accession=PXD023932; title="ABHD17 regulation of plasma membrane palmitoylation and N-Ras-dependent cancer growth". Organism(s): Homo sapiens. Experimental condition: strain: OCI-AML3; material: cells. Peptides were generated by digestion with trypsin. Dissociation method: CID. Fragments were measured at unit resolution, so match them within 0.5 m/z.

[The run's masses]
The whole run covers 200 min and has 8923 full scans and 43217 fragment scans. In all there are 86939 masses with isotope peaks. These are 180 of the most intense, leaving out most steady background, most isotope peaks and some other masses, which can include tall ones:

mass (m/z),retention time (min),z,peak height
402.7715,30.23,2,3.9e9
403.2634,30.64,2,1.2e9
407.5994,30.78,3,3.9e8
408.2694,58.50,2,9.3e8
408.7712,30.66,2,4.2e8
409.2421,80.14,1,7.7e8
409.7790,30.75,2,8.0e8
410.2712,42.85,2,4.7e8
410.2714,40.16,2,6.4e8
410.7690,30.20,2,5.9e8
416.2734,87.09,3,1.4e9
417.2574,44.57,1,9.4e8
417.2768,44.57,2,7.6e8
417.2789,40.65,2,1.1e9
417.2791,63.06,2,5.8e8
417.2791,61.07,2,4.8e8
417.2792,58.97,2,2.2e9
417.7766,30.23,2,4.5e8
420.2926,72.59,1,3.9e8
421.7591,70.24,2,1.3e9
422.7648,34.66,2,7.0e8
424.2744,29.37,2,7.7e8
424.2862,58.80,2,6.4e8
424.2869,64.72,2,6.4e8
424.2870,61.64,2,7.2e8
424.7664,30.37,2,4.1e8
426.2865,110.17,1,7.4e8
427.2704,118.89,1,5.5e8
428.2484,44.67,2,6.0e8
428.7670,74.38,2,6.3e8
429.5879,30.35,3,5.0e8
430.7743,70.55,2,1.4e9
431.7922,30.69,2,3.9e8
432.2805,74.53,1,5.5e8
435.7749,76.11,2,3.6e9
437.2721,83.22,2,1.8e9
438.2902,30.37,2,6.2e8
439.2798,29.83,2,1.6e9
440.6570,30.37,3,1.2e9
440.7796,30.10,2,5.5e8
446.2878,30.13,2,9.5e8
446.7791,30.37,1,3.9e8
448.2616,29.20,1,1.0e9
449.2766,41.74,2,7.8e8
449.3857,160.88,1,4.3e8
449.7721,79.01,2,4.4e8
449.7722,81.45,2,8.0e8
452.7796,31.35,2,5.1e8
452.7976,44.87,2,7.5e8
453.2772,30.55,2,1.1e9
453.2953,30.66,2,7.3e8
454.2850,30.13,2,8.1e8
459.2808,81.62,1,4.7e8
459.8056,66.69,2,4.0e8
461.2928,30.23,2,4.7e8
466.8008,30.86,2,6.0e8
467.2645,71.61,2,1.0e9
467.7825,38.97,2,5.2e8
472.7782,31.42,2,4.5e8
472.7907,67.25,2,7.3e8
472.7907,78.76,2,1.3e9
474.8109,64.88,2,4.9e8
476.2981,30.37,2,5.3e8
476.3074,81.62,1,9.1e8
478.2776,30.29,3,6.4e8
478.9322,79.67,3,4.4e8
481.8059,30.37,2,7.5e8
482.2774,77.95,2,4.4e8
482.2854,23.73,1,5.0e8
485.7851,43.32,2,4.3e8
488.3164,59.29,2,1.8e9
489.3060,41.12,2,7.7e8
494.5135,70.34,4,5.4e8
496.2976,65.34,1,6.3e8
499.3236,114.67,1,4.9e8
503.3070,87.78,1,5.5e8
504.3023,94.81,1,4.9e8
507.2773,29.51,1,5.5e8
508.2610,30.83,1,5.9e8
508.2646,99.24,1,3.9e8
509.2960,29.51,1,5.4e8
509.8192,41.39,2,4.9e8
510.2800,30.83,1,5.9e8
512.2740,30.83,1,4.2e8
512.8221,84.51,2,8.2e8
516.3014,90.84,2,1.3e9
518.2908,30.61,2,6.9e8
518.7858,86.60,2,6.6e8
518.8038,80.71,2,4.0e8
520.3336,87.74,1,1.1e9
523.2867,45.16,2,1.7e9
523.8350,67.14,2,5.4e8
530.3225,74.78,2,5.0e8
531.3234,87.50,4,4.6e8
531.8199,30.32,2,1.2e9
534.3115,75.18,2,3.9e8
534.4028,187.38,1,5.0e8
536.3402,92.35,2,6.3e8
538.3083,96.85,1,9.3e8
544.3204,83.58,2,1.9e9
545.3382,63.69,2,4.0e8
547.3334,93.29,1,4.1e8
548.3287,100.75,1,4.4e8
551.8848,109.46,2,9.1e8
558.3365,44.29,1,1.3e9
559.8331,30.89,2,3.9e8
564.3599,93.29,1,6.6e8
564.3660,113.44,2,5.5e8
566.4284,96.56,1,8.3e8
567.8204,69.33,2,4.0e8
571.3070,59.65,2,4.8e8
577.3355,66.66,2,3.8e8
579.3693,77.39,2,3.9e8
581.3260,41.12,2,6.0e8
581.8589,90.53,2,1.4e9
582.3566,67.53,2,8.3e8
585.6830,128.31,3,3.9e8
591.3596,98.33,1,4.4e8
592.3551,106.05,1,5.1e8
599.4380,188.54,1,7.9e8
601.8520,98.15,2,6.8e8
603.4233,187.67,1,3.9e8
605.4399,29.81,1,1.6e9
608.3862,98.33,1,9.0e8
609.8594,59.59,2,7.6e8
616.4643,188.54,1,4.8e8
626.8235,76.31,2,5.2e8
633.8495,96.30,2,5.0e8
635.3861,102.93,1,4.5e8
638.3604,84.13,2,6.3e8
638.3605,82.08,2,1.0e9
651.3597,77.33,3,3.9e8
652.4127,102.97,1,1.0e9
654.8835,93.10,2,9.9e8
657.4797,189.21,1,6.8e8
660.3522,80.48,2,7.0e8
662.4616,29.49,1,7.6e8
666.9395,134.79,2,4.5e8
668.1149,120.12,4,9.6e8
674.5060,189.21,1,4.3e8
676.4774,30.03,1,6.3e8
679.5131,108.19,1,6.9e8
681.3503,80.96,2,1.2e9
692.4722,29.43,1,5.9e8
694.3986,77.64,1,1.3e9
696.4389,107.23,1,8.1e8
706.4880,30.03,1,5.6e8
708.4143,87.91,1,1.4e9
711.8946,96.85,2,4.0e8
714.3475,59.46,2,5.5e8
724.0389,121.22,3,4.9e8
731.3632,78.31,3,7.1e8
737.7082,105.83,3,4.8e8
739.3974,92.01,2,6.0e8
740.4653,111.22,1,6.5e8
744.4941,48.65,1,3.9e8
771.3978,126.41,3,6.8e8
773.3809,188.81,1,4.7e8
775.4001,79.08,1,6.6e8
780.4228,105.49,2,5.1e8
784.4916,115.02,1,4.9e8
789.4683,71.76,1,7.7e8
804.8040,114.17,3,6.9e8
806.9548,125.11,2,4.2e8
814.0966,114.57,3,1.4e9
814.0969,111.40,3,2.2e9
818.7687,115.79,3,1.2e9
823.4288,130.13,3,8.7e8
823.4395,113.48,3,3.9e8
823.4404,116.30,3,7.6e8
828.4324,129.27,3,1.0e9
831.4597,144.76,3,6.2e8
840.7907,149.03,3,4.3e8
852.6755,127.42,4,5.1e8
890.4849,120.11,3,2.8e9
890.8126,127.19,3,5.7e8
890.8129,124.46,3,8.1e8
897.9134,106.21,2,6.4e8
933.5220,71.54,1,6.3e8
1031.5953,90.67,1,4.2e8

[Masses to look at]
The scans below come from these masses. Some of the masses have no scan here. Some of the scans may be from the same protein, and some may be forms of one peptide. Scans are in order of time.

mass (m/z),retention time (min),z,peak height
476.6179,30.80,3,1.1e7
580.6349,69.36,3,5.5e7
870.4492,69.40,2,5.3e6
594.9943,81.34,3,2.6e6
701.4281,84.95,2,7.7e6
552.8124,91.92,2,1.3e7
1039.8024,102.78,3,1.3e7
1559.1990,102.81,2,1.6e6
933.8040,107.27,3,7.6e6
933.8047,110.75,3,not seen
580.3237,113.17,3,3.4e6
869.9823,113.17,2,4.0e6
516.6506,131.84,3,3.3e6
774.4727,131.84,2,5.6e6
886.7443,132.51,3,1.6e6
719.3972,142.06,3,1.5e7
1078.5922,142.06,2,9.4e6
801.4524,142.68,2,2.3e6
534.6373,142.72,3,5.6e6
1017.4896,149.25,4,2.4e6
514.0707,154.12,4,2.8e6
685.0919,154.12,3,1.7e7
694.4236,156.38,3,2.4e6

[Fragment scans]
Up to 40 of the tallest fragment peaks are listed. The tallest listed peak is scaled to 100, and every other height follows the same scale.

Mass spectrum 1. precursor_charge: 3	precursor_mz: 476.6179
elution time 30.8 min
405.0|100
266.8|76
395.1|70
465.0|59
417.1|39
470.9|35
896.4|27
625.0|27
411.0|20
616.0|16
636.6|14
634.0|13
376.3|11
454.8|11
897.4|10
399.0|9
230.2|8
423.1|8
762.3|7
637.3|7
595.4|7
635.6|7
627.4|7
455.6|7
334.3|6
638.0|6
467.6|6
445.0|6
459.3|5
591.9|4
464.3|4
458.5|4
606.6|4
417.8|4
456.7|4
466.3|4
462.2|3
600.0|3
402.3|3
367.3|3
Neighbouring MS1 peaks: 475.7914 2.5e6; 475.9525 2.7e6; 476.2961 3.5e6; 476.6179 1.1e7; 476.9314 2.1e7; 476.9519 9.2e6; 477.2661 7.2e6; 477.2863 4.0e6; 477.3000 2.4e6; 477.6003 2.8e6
Peak identities: 266.8 y2++ +K[TMT6plex]R, 417.1 y5++ +SVD, 367.3 b1+ +[TMT6plex]-H, 466.3 b2+ +V, 595.4 b3+ +E, 896.4 b6+ +SVD, 627.4 b7++ +K[TMT6plex], 470.9 parent-H2O+++, 897.4 b6+ isotope
Candidate peptides:
1) [TMT6plex]-HVESVDK[TMT6plex]R [90%]
Protein: Protein scribble homolog (SCRIB, Q14160)

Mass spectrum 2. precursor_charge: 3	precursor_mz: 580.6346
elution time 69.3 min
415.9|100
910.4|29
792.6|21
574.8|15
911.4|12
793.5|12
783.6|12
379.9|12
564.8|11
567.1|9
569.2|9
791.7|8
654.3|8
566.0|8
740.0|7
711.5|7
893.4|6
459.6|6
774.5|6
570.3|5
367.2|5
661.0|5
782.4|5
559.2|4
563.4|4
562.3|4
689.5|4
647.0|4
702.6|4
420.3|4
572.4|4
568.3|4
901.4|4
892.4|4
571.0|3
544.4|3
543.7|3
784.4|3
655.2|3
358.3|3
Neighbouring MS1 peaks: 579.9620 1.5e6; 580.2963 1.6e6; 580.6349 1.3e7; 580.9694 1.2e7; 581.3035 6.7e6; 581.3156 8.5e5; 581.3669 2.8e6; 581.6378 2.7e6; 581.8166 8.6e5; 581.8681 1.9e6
Peak identities: 420.3 y4+, 567.1 y5+ +F, 654.3 y6+ +S, 782.4 y7+ +Q, 910.4 y8+ +Q, 415.9 b5++, 661.0 b9++, 711.5 b10++ +T, 740.0 b11++ +G, 783.6 b12++ +S, 574.8 parent-H2O+++, 568.3 y5+ isotope, 655.2 y6+ isotope, 911.4 y8+ isotope
Candidate peptides:
1) [TMT6plex]-SLREDQQSFTGSR [99%]
Protein: Linker for activation of T-cells family member 2 (LAT2, Q9GZY6)

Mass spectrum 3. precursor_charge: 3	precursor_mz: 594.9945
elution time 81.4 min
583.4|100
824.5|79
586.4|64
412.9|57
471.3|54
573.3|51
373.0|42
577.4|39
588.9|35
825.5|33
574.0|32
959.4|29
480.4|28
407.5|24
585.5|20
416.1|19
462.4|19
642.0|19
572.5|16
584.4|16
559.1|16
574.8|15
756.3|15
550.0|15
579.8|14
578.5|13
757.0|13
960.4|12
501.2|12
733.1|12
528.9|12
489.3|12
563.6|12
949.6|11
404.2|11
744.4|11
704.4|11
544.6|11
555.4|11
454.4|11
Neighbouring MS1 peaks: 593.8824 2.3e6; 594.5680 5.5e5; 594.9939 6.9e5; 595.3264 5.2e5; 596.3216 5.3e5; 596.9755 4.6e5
Peak identities: 373.0 y3+ +TPR, 501.2 y4+ +Q, 824.5 y7+ +PLL, 412.9 y7++, 573.3 b4+, 744.4 b6+ +NG, 416.1 b7++ +S, 959.4 b8+ +Q, 480.4 b8++, 528.9 b9++ +P, 585.5 b10++ +L, 642.0 b11++ +L, 756.3 b13++ +QT, 471.3 b8-H2O++, 588.9 parent-H2O+++, 825.5 y7+ isotope, 960.4 b8+ isotope
Candidate peptides:
1) [TMT6plex]-AQSGNGSQPLLQTPR [90%]
Protein: Protein sprouty homolog 2 (SPRY2, O43597)

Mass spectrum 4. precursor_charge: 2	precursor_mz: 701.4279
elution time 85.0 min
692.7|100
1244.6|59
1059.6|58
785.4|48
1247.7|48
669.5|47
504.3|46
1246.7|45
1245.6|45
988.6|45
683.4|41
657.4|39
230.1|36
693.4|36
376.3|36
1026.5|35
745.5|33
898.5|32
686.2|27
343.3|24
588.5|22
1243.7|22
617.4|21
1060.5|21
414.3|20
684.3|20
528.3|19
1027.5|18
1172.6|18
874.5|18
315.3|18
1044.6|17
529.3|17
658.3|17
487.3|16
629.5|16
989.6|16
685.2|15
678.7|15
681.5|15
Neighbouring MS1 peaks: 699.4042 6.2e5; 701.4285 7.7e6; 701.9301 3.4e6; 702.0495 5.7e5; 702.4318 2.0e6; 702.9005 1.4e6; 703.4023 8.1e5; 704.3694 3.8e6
Peak identities: 376.3 y1+ +K[TMT6plex], 504.3 y2+ +Q, 617.4 y3+ +I, 745.5 y4+ +Q, 874.5 y5+ +E, 988.6 y6+ +N, 1059.6 y7+ +A, 343.3 b1+ +[TMT6plex]-L, 414.3 b2+ +A, 528.3 b3+ +N, 657.4 b4+ +E, 785.4 b5+ +Q, 898.5 b6+ +I, 1026.5 b7+ +Q, 487.3 y2-NH3+, 315.3 a1+, 692.7 parent-H2O++, 693.4 parent-NH3++, 658.3 b4+ isotope, 989.6 y6+ isotope, 1027.5 b7+ isotope, 1060.5 y7+ isotope
Candidate peptides:
1) [TMT6plex]-LANEQIQK[TMT6plex] [99%]
Protein: Isoform 4 of Anthrax toxin receptor 2 (ANTXR2, P58335-4) (or a close relative)

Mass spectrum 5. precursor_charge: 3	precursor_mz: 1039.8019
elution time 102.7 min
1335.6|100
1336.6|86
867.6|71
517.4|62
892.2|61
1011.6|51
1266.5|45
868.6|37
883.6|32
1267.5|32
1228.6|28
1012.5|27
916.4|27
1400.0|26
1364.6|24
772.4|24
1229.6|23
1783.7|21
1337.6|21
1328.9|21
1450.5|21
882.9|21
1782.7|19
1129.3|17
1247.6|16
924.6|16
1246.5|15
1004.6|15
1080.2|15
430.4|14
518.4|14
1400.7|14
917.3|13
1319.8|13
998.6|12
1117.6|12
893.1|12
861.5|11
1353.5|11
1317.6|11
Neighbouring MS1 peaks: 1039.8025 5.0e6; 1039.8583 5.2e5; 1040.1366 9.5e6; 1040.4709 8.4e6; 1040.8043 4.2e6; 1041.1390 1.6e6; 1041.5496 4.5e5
Peak identities: 861.5 y9+, 1335.6 y13+, 430.4 b2+ +[TMT6plex]-EA, 517.4 b3+ +S, 867.6 b7+, 924.6 b8+ +G, 1011.6 b9+ +S, 1782.7 b16+, 892.2 b16++, 1129.3 b20++, 1328.9 b24++, 1400.0 b26++ +AA, 1450.5 b27++ +T, 1317.6 y13-H2O+, 882.9 b16-H2O++, 1319.8 b24-H2O++, 518.4 b3+ isotope, 868.6 b7+ isotope, 1012.5 b9+ isotope, 1336.6 y13+ isotope, 1783.7 b16+ isotope
Candidate peptides:
1) [TMT6plex]-EASPGPVGSPDEEDGEPDYVNGEVAATEA [90%]
Protein: Linker for activation of T-cells family member 2 (LAT2, Q9GZY6)

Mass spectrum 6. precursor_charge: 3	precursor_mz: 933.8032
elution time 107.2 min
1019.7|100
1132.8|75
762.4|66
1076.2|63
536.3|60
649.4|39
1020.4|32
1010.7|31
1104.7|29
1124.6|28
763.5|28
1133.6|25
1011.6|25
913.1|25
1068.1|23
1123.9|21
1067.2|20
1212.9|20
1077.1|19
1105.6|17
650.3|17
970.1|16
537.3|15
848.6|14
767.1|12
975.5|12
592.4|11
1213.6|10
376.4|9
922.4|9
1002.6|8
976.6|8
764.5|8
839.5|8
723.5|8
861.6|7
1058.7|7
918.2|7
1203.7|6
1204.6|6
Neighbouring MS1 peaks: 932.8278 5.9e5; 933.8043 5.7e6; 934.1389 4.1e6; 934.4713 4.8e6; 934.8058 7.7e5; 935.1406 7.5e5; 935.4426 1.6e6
Peak identities: 376.4 y1+ +K[TMT6plex], 536.3 y2+ +C[Carbamidomethyl], 649.4 y3+ +I, 762.4 y4+ +L, 861.6 y5+ +V, 975.5 y6+ +N, 592.4 b3+ +FSK[TMT6plex], 723.5 b11++, 767.1 b12++ +S, 848.6 b13++ +Y, 913.1 b14++ +E, 970.1 b15++ +N, 1019.7 b16++ +V, 1076.2 b17++ +L, 1132.8 b18++ +I, 1212.9 b19++ +C[Carbamidomethyl], 839.5 b13-H2O++, 1010.7 b16-H2O++, 1067.2 b17-H2O++, 1203.7 b19-H2O++, 1002.6 a7+, 1104.7 y7+ or y17++, 537.3 y2+ isotope, 650.3 y3+ isotope, 763.5 y4+ isotope, 976.6 y6+ isotope
Candidate peptides:
1) FSK[TMT6plex]PPEDDDANSYENVLIC[Carbamidomethyl]K[TMT6plex] [99%]
Protein: Linker for activation of T-cells family member 2 (LAT2, Q9GZY6)

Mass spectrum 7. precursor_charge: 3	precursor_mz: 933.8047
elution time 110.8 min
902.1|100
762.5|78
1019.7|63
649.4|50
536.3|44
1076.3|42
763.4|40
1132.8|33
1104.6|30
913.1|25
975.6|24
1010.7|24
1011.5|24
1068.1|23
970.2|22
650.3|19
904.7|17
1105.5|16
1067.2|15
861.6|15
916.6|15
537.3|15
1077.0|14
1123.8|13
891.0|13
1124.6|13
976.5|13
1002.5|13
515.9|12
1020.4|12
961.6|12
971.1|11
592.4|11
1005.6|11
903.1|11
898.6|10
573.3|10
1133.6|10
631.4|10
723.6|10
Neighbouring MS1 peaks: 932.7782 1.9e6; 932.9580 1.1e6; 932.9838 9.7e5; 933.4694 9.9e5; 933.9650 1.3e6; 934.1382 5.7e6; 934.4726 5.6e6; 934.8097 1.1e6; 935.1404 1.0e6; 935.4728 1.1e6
Same precursor as scan 6, but 4 min later. Recurring here: that scan's b16++, b17++, b18++, y2+, y3+, y4+, y5+ and y6+.
Peak identities: 536.3 y2+ +C[Carbamidomethyl]K[TMT6plex], 649.4 y3+ +I, 762.5 y4+ +L, 861.6 y5+ +V, 975.6 y6+ +N, 1104.6 y7+ +E, 592.4 b3+ +FSK[TMT6plex], 515.9 b7++, 573.3 b8++ +D, 723.6 b11++ +DAN, 913.1 b14++ +SYE, 970.2 b15++ +N, 1019.7 b16++ +V, 1076.3 b17++ +L, 1132.8 b18++ +I, 1002.5 a7+, 537.3 y2+ isotope, 650.3 y3+ isotope, 763.4 y4+ isotope, 976.5 y6+ isotope, 1105.5 y7+ isotope
Candidate peptides:
1) FSK[TMT6plex]PPEDDDANSYENVLIC[Carbamidomethyl]K[TMT6plex] [99%]
Protein: Linker for activation of T-cells family member 2 (LAT2, Q9GZY6)

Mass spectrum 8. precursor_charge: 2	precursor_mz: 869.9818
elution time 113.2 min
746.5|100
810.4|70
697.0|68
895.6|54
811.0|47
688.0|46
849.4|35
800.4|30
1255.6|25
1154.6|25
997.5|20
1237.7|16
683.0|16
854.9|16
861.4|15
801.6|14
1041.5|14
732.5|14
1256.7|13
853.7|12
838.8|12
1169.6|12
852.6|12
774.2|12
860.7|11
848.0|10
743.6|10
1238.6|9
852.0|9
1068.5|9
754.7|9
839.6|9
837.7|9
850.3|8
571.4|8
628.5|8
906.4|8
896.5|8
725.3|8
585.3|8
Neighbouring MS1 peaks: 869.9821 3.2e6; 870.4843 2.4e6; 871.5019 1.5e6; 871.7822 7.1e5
Peak identities: 585.3 y5+, 571.4 b3+ +[TMT6plex]-LEV, 628.5 b4+ +G, 800.4 b6+ +GD, 1041.5 b8+ +IQ, 1154.6 b9+ +L, 1255.6 b10+ +T, 697.0 b11++ +H, 746.5 b12++ +V, 810.4 b13++ +Q, 1237.7 b10-H2O+, 860.7 parent-H2O++, 801.6 b6+ isotope, 1256.7 b10+ isotope
Candidate peptides:
1) [TMT6plex]-LEVGGDIQLTHVQT [99%]
Protein: Galectin-9B (LGALS9B, Q3B8N2) (or a close relative)

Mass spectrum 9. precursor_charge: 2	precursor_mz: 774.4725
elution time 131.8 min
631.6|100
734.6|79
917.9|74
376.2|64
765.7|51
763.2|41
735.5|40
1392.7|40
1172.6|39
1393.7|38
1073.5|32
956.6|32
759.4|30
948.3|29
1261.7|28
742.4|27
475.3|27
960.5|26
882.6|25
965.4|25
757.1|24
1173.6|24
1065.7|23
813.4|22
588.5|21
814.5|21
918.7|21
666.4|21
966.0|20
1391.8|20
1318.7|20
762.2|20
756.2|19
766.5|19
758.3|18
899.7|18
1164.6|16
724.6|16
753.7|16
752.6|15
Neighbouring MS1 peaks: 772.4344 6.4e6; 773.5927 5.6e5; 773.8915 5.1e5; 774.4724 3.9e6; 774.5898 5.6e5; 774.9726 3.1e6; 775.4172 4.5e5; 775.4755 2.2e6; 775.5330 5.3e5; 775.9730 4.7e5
Peak identities: 376.2 y1+ +K[TMT6plex], 475.3 y2+ +V, 588.5 y3+ +L, 735.5 y4+ +F, 882.6 y5+ +F, 1164.6 y8+ +PNA, 1261.7 y9+ +P, 631.6 y9++, 666.4 b5+, 813.4 b6+ +F, 960.5 b7+ +F, 1073.5 b8+ +L, 1172.6 b9+ +V, 765.7 parent-H2O++, 1173.6 b9+ isotope
Candidate peptides:
1) [TMT6plex]-GPPNAFFLVK[TMT6plex] [99%]
Protein: Transcriptional enhancer factor TEF-5 (TEAD3, Q99594)

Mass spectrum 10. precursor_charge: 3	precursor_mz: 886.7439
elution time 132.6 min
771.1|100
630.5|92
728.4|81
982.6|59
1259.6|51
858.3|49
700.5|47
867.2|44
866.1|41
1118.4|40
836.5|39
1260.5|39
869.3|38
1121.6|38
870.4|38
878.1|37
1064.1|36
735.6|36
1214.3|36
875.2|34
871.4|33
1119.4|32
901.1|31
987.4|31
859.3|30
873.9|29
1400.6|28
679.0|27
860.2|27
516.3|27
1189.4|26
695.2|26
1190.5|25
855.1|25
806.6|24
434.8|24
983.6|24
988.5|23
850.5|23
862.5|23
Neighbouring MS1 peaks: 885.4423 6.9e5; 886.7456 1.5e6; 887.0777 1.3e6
Peak identities: 695.2 y5+, 858.3 y6+ +Y, 987.4 y7+ +E, 1118.4 y8+ +M, 1189.4 y9+ +A, 700.5 y11++ +PI, 434.8 b6++, 516.3 b7++ +Y, 1259.6 b9+ +ID, 630.5 b9++, 679.0 b10++ +P, 735.6 b11++ +I, 771.1 b12++ +A, 836.5 b13++ +M, 901.1 b14++ +E, 982.6 b15++ +Y, 1064.1 b16++ +Y, 1214.3 b18++ +NW, 850.5 b6-H2O+, 859.3 y6+ isotope, 988.5 y7+ isotope, 1119.4 y8+ isotope, 1260.5 b9+ isotope
Candidate peptides:
1) [TMT6plex]-HGS[Formyl]EEAYIDPIAMEYYNWGR [80%]
Protein: Linker for activation of T-cells family member 2 (LAT2, Q9GZY6), if the peptide is right

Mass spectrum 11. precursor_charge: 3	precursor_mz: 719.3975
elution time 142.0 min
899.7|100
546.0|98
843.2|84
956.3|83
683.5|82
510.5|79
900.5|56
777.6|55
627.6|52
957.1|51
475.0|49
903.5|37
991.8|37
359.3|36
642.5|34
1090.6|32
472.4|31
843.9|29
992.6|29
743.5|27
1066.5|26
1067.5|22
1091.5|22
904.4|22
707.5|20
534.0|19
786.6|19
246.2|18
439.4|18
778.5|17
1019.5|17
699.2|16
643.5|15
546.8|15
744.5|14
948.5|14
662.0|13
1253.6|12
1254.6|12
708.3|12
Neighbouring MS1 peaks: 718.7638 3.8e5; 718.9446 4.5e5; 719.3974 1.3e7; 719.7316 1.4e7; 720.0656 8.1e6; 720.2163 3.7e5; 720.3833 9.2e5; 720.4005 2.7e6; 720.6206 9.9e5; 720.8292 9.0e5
Peak identities: 246.2 y2+ +AR, 359.3 y3+ +L, 472.4 y4+ +L, 642.5 y6+ +GL, 743.5 y7+ +T, 903.5 y8+ +C[Carbamidomethyl], 1066.5 y9+ +Y, 534.0 y9++, 439.4 b6++, 948.5 b7+ +A, 1019.5 b8+ +A, 1090.6 b9+ +A, 546.0 b9++, 1253.6 b10+ +Y, 627.6 b10++, 707.5 b11++ +C[Carbamidomethyl], 786.6 b13++ +TG, 843.2 b14++ +L, 899.7 b15++ +L, 956.3 b16++ +L, 991.8 b17++ +A, 777.6 b13-H2O++, 643.5 y6+ isotope, 744.5 y7+ isotope, 904.4 y8+ isotope, 1067.5 y9+ isotope, 1091.5 b9+ isotope, 1254.6 b10+ isotope
Candidate peptides:
1) [TMT6plex]-VGLTNYAAAYC[Carbamidomethyl]TGLLLAR [99%]
Protein: Large ribosomal subunit protein uL18 (RPL5, P46777)

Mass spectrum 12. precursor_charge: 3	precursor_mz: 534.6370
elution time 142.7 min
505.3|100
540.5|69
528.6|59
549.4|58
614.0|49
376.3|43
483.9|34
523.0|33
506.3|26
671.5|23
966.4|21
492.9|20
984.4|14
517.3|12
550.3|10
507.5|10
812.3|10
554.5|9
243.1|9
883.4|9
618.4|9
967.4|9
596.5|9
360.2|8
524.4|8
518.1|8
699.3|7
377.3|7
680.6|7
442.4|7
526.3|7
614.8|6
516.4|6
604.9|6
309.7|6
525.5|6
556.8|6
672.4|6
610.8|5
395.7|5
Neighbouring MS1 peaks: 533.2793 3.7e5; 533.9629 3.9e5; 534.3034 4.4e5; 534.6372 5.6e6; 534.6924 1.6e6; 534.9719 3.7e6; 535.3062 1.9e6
Peak identities: 376.3 y1+ +K[TMT6plex], 505.3 y2+ +E, 618.4 y3+ +L, 309.7 y3++, 360.2 y4++ +T, 395.7 y5++ +A, 680.6 y10++, 243.1 b2+ +NQ, 699.3 b6+, 812.3 b7+ +L, 883.4 b8+ +A, 442.4 b8++, 984.4 b9+ +T, 492.9 b9++, 549.4 b10++ +L, 614.0 b11++ +E, 671.5 y10-H2O++, 966.4 b9-H2O+, 483.9 b9-H2O++, 540.5 b10-H2O++, 604.9 b11-H2O++, 528.6 parent-H2O+++, 377.3 y1+ isotope, 506.3 y2+ isotope, 967.4 b9-H2O+ isotope
Candidate peptides:
1) NQVEDLLATLEK[TMT6plex] [99%]
Protein: Nicastrin (NCSTN, Q92542)

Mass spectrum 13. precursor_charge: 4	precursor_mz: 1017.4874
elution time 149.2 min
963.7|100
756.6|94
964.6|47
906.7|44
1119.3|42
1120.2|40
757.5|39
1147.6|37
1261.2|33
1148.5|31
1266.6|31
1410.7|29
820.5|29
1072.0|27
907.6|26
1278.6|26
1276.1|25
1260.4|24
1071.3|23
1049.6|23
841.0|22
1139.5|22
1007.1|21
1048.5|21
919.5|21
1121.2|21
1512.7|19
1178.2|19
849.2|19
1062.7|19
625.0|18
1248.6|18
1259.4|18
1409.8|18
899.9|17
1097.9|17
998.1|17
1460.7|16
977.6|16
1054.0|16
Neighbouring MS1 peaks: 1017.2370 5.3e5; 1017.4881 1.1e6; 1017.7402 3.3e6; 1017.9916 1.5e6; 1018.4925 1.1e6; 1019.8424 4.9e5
Peak identities: 1139.5 y10+, 756.6 y14++, 849.2 y16++ +GQ, 906.7 y17++ +D, 1071.3 y20++ +ESI, 1259.4 y23++ +YNV, 1409.8 y26++ +GDE, 820.5 b5+, 919.5 b6+ +V, 1048.5 b7+ +E, 1147.6 b8+ +V, 1248.6 b9+ +T, 625.0 b9++, 1278.6 b21++, 1119.3 b18-H2O++, 1062.7 b17-H2O++ or y20-NH3++, 1148.5 b8+ isotope
Candidate peptides:
1) [TMT6plex]-IYEGQVEVTGDEYNVESIDGQPGAFTC[Carbamidomethyl]YLDAGLAR as its M+1 isotope [50%]
2) [TMT6plex]-IYEGQVEVTGDEYN[Deamidated]VESIDGQPGAFTC[Carbamidomethyl]YLDAGLAR [25%]
3) [TMT6plex]-IYEGQVEVTGDEYNVESIDGQ[Deamidated]PGAFTC[Carbamidomethyl]YLDAGLAR [5%]
Protein: Large ribosomal subunit protein uL18 (RPL5, P46777), if the peptide is right

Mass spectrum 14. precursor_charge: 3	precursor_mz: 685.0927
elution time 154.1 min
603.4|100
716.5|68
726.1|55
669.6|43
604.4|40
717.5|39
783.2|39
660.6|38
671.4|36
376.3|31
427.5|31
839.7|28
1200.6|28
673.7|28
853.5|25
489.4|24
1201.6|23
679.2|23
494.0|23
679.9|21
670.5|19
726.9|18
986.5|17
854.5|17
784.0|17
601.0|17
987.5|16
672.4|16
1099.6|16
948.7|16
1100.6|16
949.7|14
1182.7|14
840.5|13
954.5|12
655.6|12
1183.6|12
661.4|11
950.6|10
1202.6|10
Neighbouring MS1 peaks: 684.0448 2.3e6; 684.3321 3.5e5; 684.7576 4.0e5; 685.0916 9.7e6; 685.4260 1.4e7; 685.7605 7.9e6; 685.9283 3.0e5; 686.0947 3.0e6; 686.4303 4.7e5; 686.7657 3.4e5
Peak identities: 376.3 y1+ +K[TMT6plex], 489.4 y2+ +L, 603.4 y3+ +N, 716.5 y4+ +L, 853.5 y5+ +H, 427.5 y5++, 954.5 y6+ +T, 671.4 b4+, 986.5 b7+ +PFA, 494.0 b7++, 1099.6 b8+ +L, 1200.6 b9+ +T, 601.0 b9++, 669.6 b10++ +H, 726.1 b11++ +L, 783.2 b12++ +N, 839.7 b13++ +L, 1182.7 b9-H2O+, 660.6 b10-H2O++, 679.2 parent-H2O+++, 604.4 y3+ isotope, 672.4 b4+ isotope, 717.5 y4+ isotope, 854.5 y5+ isotope, 1183.6 b9-H2O+ isotope, 1201.6 b9+ isotope
Candidate peptides:
1) [TMT6plex]-LQSLPFALTHLNLK[TMT6plex] [99%]
Protein: Protein scribble homolog (SCRIB, Q14160)

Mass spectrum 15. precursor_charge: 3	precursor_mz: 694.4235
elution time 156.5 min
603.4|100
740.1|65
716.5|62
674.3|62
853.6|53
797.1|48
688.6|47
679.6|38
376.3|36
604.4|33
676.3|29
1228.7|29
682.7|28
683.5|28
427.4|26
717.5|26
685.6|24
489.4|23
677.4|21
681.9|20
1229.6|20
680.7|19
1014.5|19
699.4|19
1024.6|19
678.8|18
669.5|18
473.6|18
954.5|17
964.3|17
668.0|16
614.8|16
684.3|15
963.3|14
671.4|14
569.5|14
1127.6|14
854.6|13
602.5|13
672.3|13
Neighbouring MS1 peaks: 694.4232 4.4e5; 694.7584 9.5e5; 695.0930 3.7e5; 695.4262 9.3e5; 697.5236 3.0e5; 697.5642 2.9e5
Relative to scan 14, the neutral mass is about 27.99 Da heavier. Recurring here: that scan's y1+, y2+, y3+, y4+, y5++ and y6+. Moved by the same mass, divided by the ion's charge: scan 14's b4+ to 699.4, b7+ to 1014.5, b8+ to 1127.6, b9+ to 1228.7, b9++ to 614.8.
Peak identities: 376.3 y1+ +K[TMT6plex], 489.4 y2+ +L, 603.4 y3+ +N, 716.5 y4+ +L, 427.4 y5++ +H, 954.5 y6+ +T, 699.4 b4+, 1014.5 b7+ +PFA, 1127.6 b8+ +L, 1228.7 b9+ +T, 614.8 b9++, 740.1 b11++ +HL, 797.1 b12++ +N, 674.3 b10-H2O++, 671.4 a4+, 853.6 y5+ or b13++, 688.6 parent-H2O+++, 604.4 y3+ isotope, 717.5 y4+ isotope, 1229.6 b9+ isotope
Candidate peptides:
1) [TMT6plex]-LQS[Formyl]LPFALTHLNLK[TMT6plex] [75%]
Protein: Protein scribble homolog (SCRIB, Q14160), if the peptide is right

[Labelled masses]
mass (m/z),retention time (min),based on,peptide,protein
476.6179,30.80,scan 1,[TMT6plex]-HVESVDK[TMT6plex]R,SCRIB
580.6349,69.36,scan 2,[TMT6plex]-SLREDQQSFTGSR,LAT2
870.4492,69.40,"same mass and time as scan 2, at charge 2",[TMT6plex]-SLREDQQSFTGSR,LAT2
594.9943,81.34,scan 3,[TMT6plex]-AQSGNGSQPLLQTPR,SPRY2
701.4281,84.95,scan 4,[TMT6plex]-LANEQIQK[TMT6plex],ANTXR2 (or a close relative)
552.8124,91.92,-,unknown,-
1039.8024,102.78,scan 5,[TMT6plex]-EASPGPVGSPDEEDGEPDYVNGEVAATEA,LAT2
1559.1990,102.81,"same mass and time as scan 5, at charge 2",[TMT6plex]-EASPGPVGSPDEEDGEPDYVNGEVAATEA,LAT2
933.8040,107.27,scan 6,FSK[TMT6plex]PPEDDDANSYENVLIC[Carbamidomethyl]K[TMT6plex],LAT2
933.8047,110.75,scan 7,FSK[TMT6plex]PPEDDDANSYENVLIC[Carbamidomethyl]K[TMT6plex],LAT2
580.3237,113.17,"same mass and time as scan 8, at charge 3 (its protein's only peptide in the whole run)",[TMT6plex]-LEVGGDIQLTHVQT,LGALS9B (or a close relative) (rests on one peptide)
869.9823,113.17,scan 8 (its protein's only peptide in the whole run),[TMT6plex]-LEVGGDIQLTHVQT,LGALS9B (or a close relative) (rests on one peptide)
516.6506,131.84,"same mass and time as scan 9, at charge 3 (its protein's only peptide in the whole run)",[TMT6plex]-GPPNAFFLVK[TMT6plex],TEAD3 (rests on one peptide)
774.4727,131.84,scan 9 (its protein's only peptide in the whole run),[TMT6plex]-GPPNAFFLVK[TMT6plex],TEAD3 (rests on one peptide)
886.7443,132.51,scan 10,[TMT6plex]-HGS[Formyl]EEAYIDPIAMEYYNWGR (uncertain),"LAT2, if the peptide is right"
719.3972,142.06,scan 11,[TMT6plex]-VGLTNYAAAYC[Carbamidomethyl]TGLLLAR,RPL5
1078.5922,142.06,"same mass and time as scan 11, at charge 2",[TMT6plex]-VGLTNYAAAYC[Carbamidomethyl]TGLLLAR,RPL5
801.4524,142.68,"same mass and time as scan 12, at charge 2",NQVEDLLATLEK[TMT6plex],NCSTN
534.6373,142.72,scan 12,NQVEDLLATLEK[TMT6plex],NCSTN
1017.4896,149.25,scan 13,[TMT6plex]-IYEGQVEVTGDEYNVESIDGQPGAFTC[Carbamidomethyl]YLDAGLAR as its M+1 isotope (only a guess),"RPL5, if the peptide is right"
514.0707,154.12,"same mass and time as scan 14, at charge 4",[TMT6plex]-LQSLPFALTHLNLK[TMT6plex],SCRIB
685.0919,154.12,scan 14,[TMT6plex]-LQSLPFALTHLNLK[TMT6plex],SCRIB
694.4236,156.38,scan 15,[TMT6plex]-LQS[Formyl]LPFALTHLNLK[TMT6plex] (uncertain),"SCRIB, if the peptide is right"

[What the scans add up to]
- Scans 1 and 14: 2 peptides of Protein scribble homolog (SCRIB, Q14160). These scans cover residues 13-20 and 370-383 of its 1655 residues. Scan 15 may belong here too.
- Scans 2, 5, 6 and 7: 3 peptides of Linker for activation of T-cells family member 2 (LAT2, Q9GZY6). These scans cover residues 44-56, 124-143 and 215-243 of its 243 residues. Scan 10 may belong here too.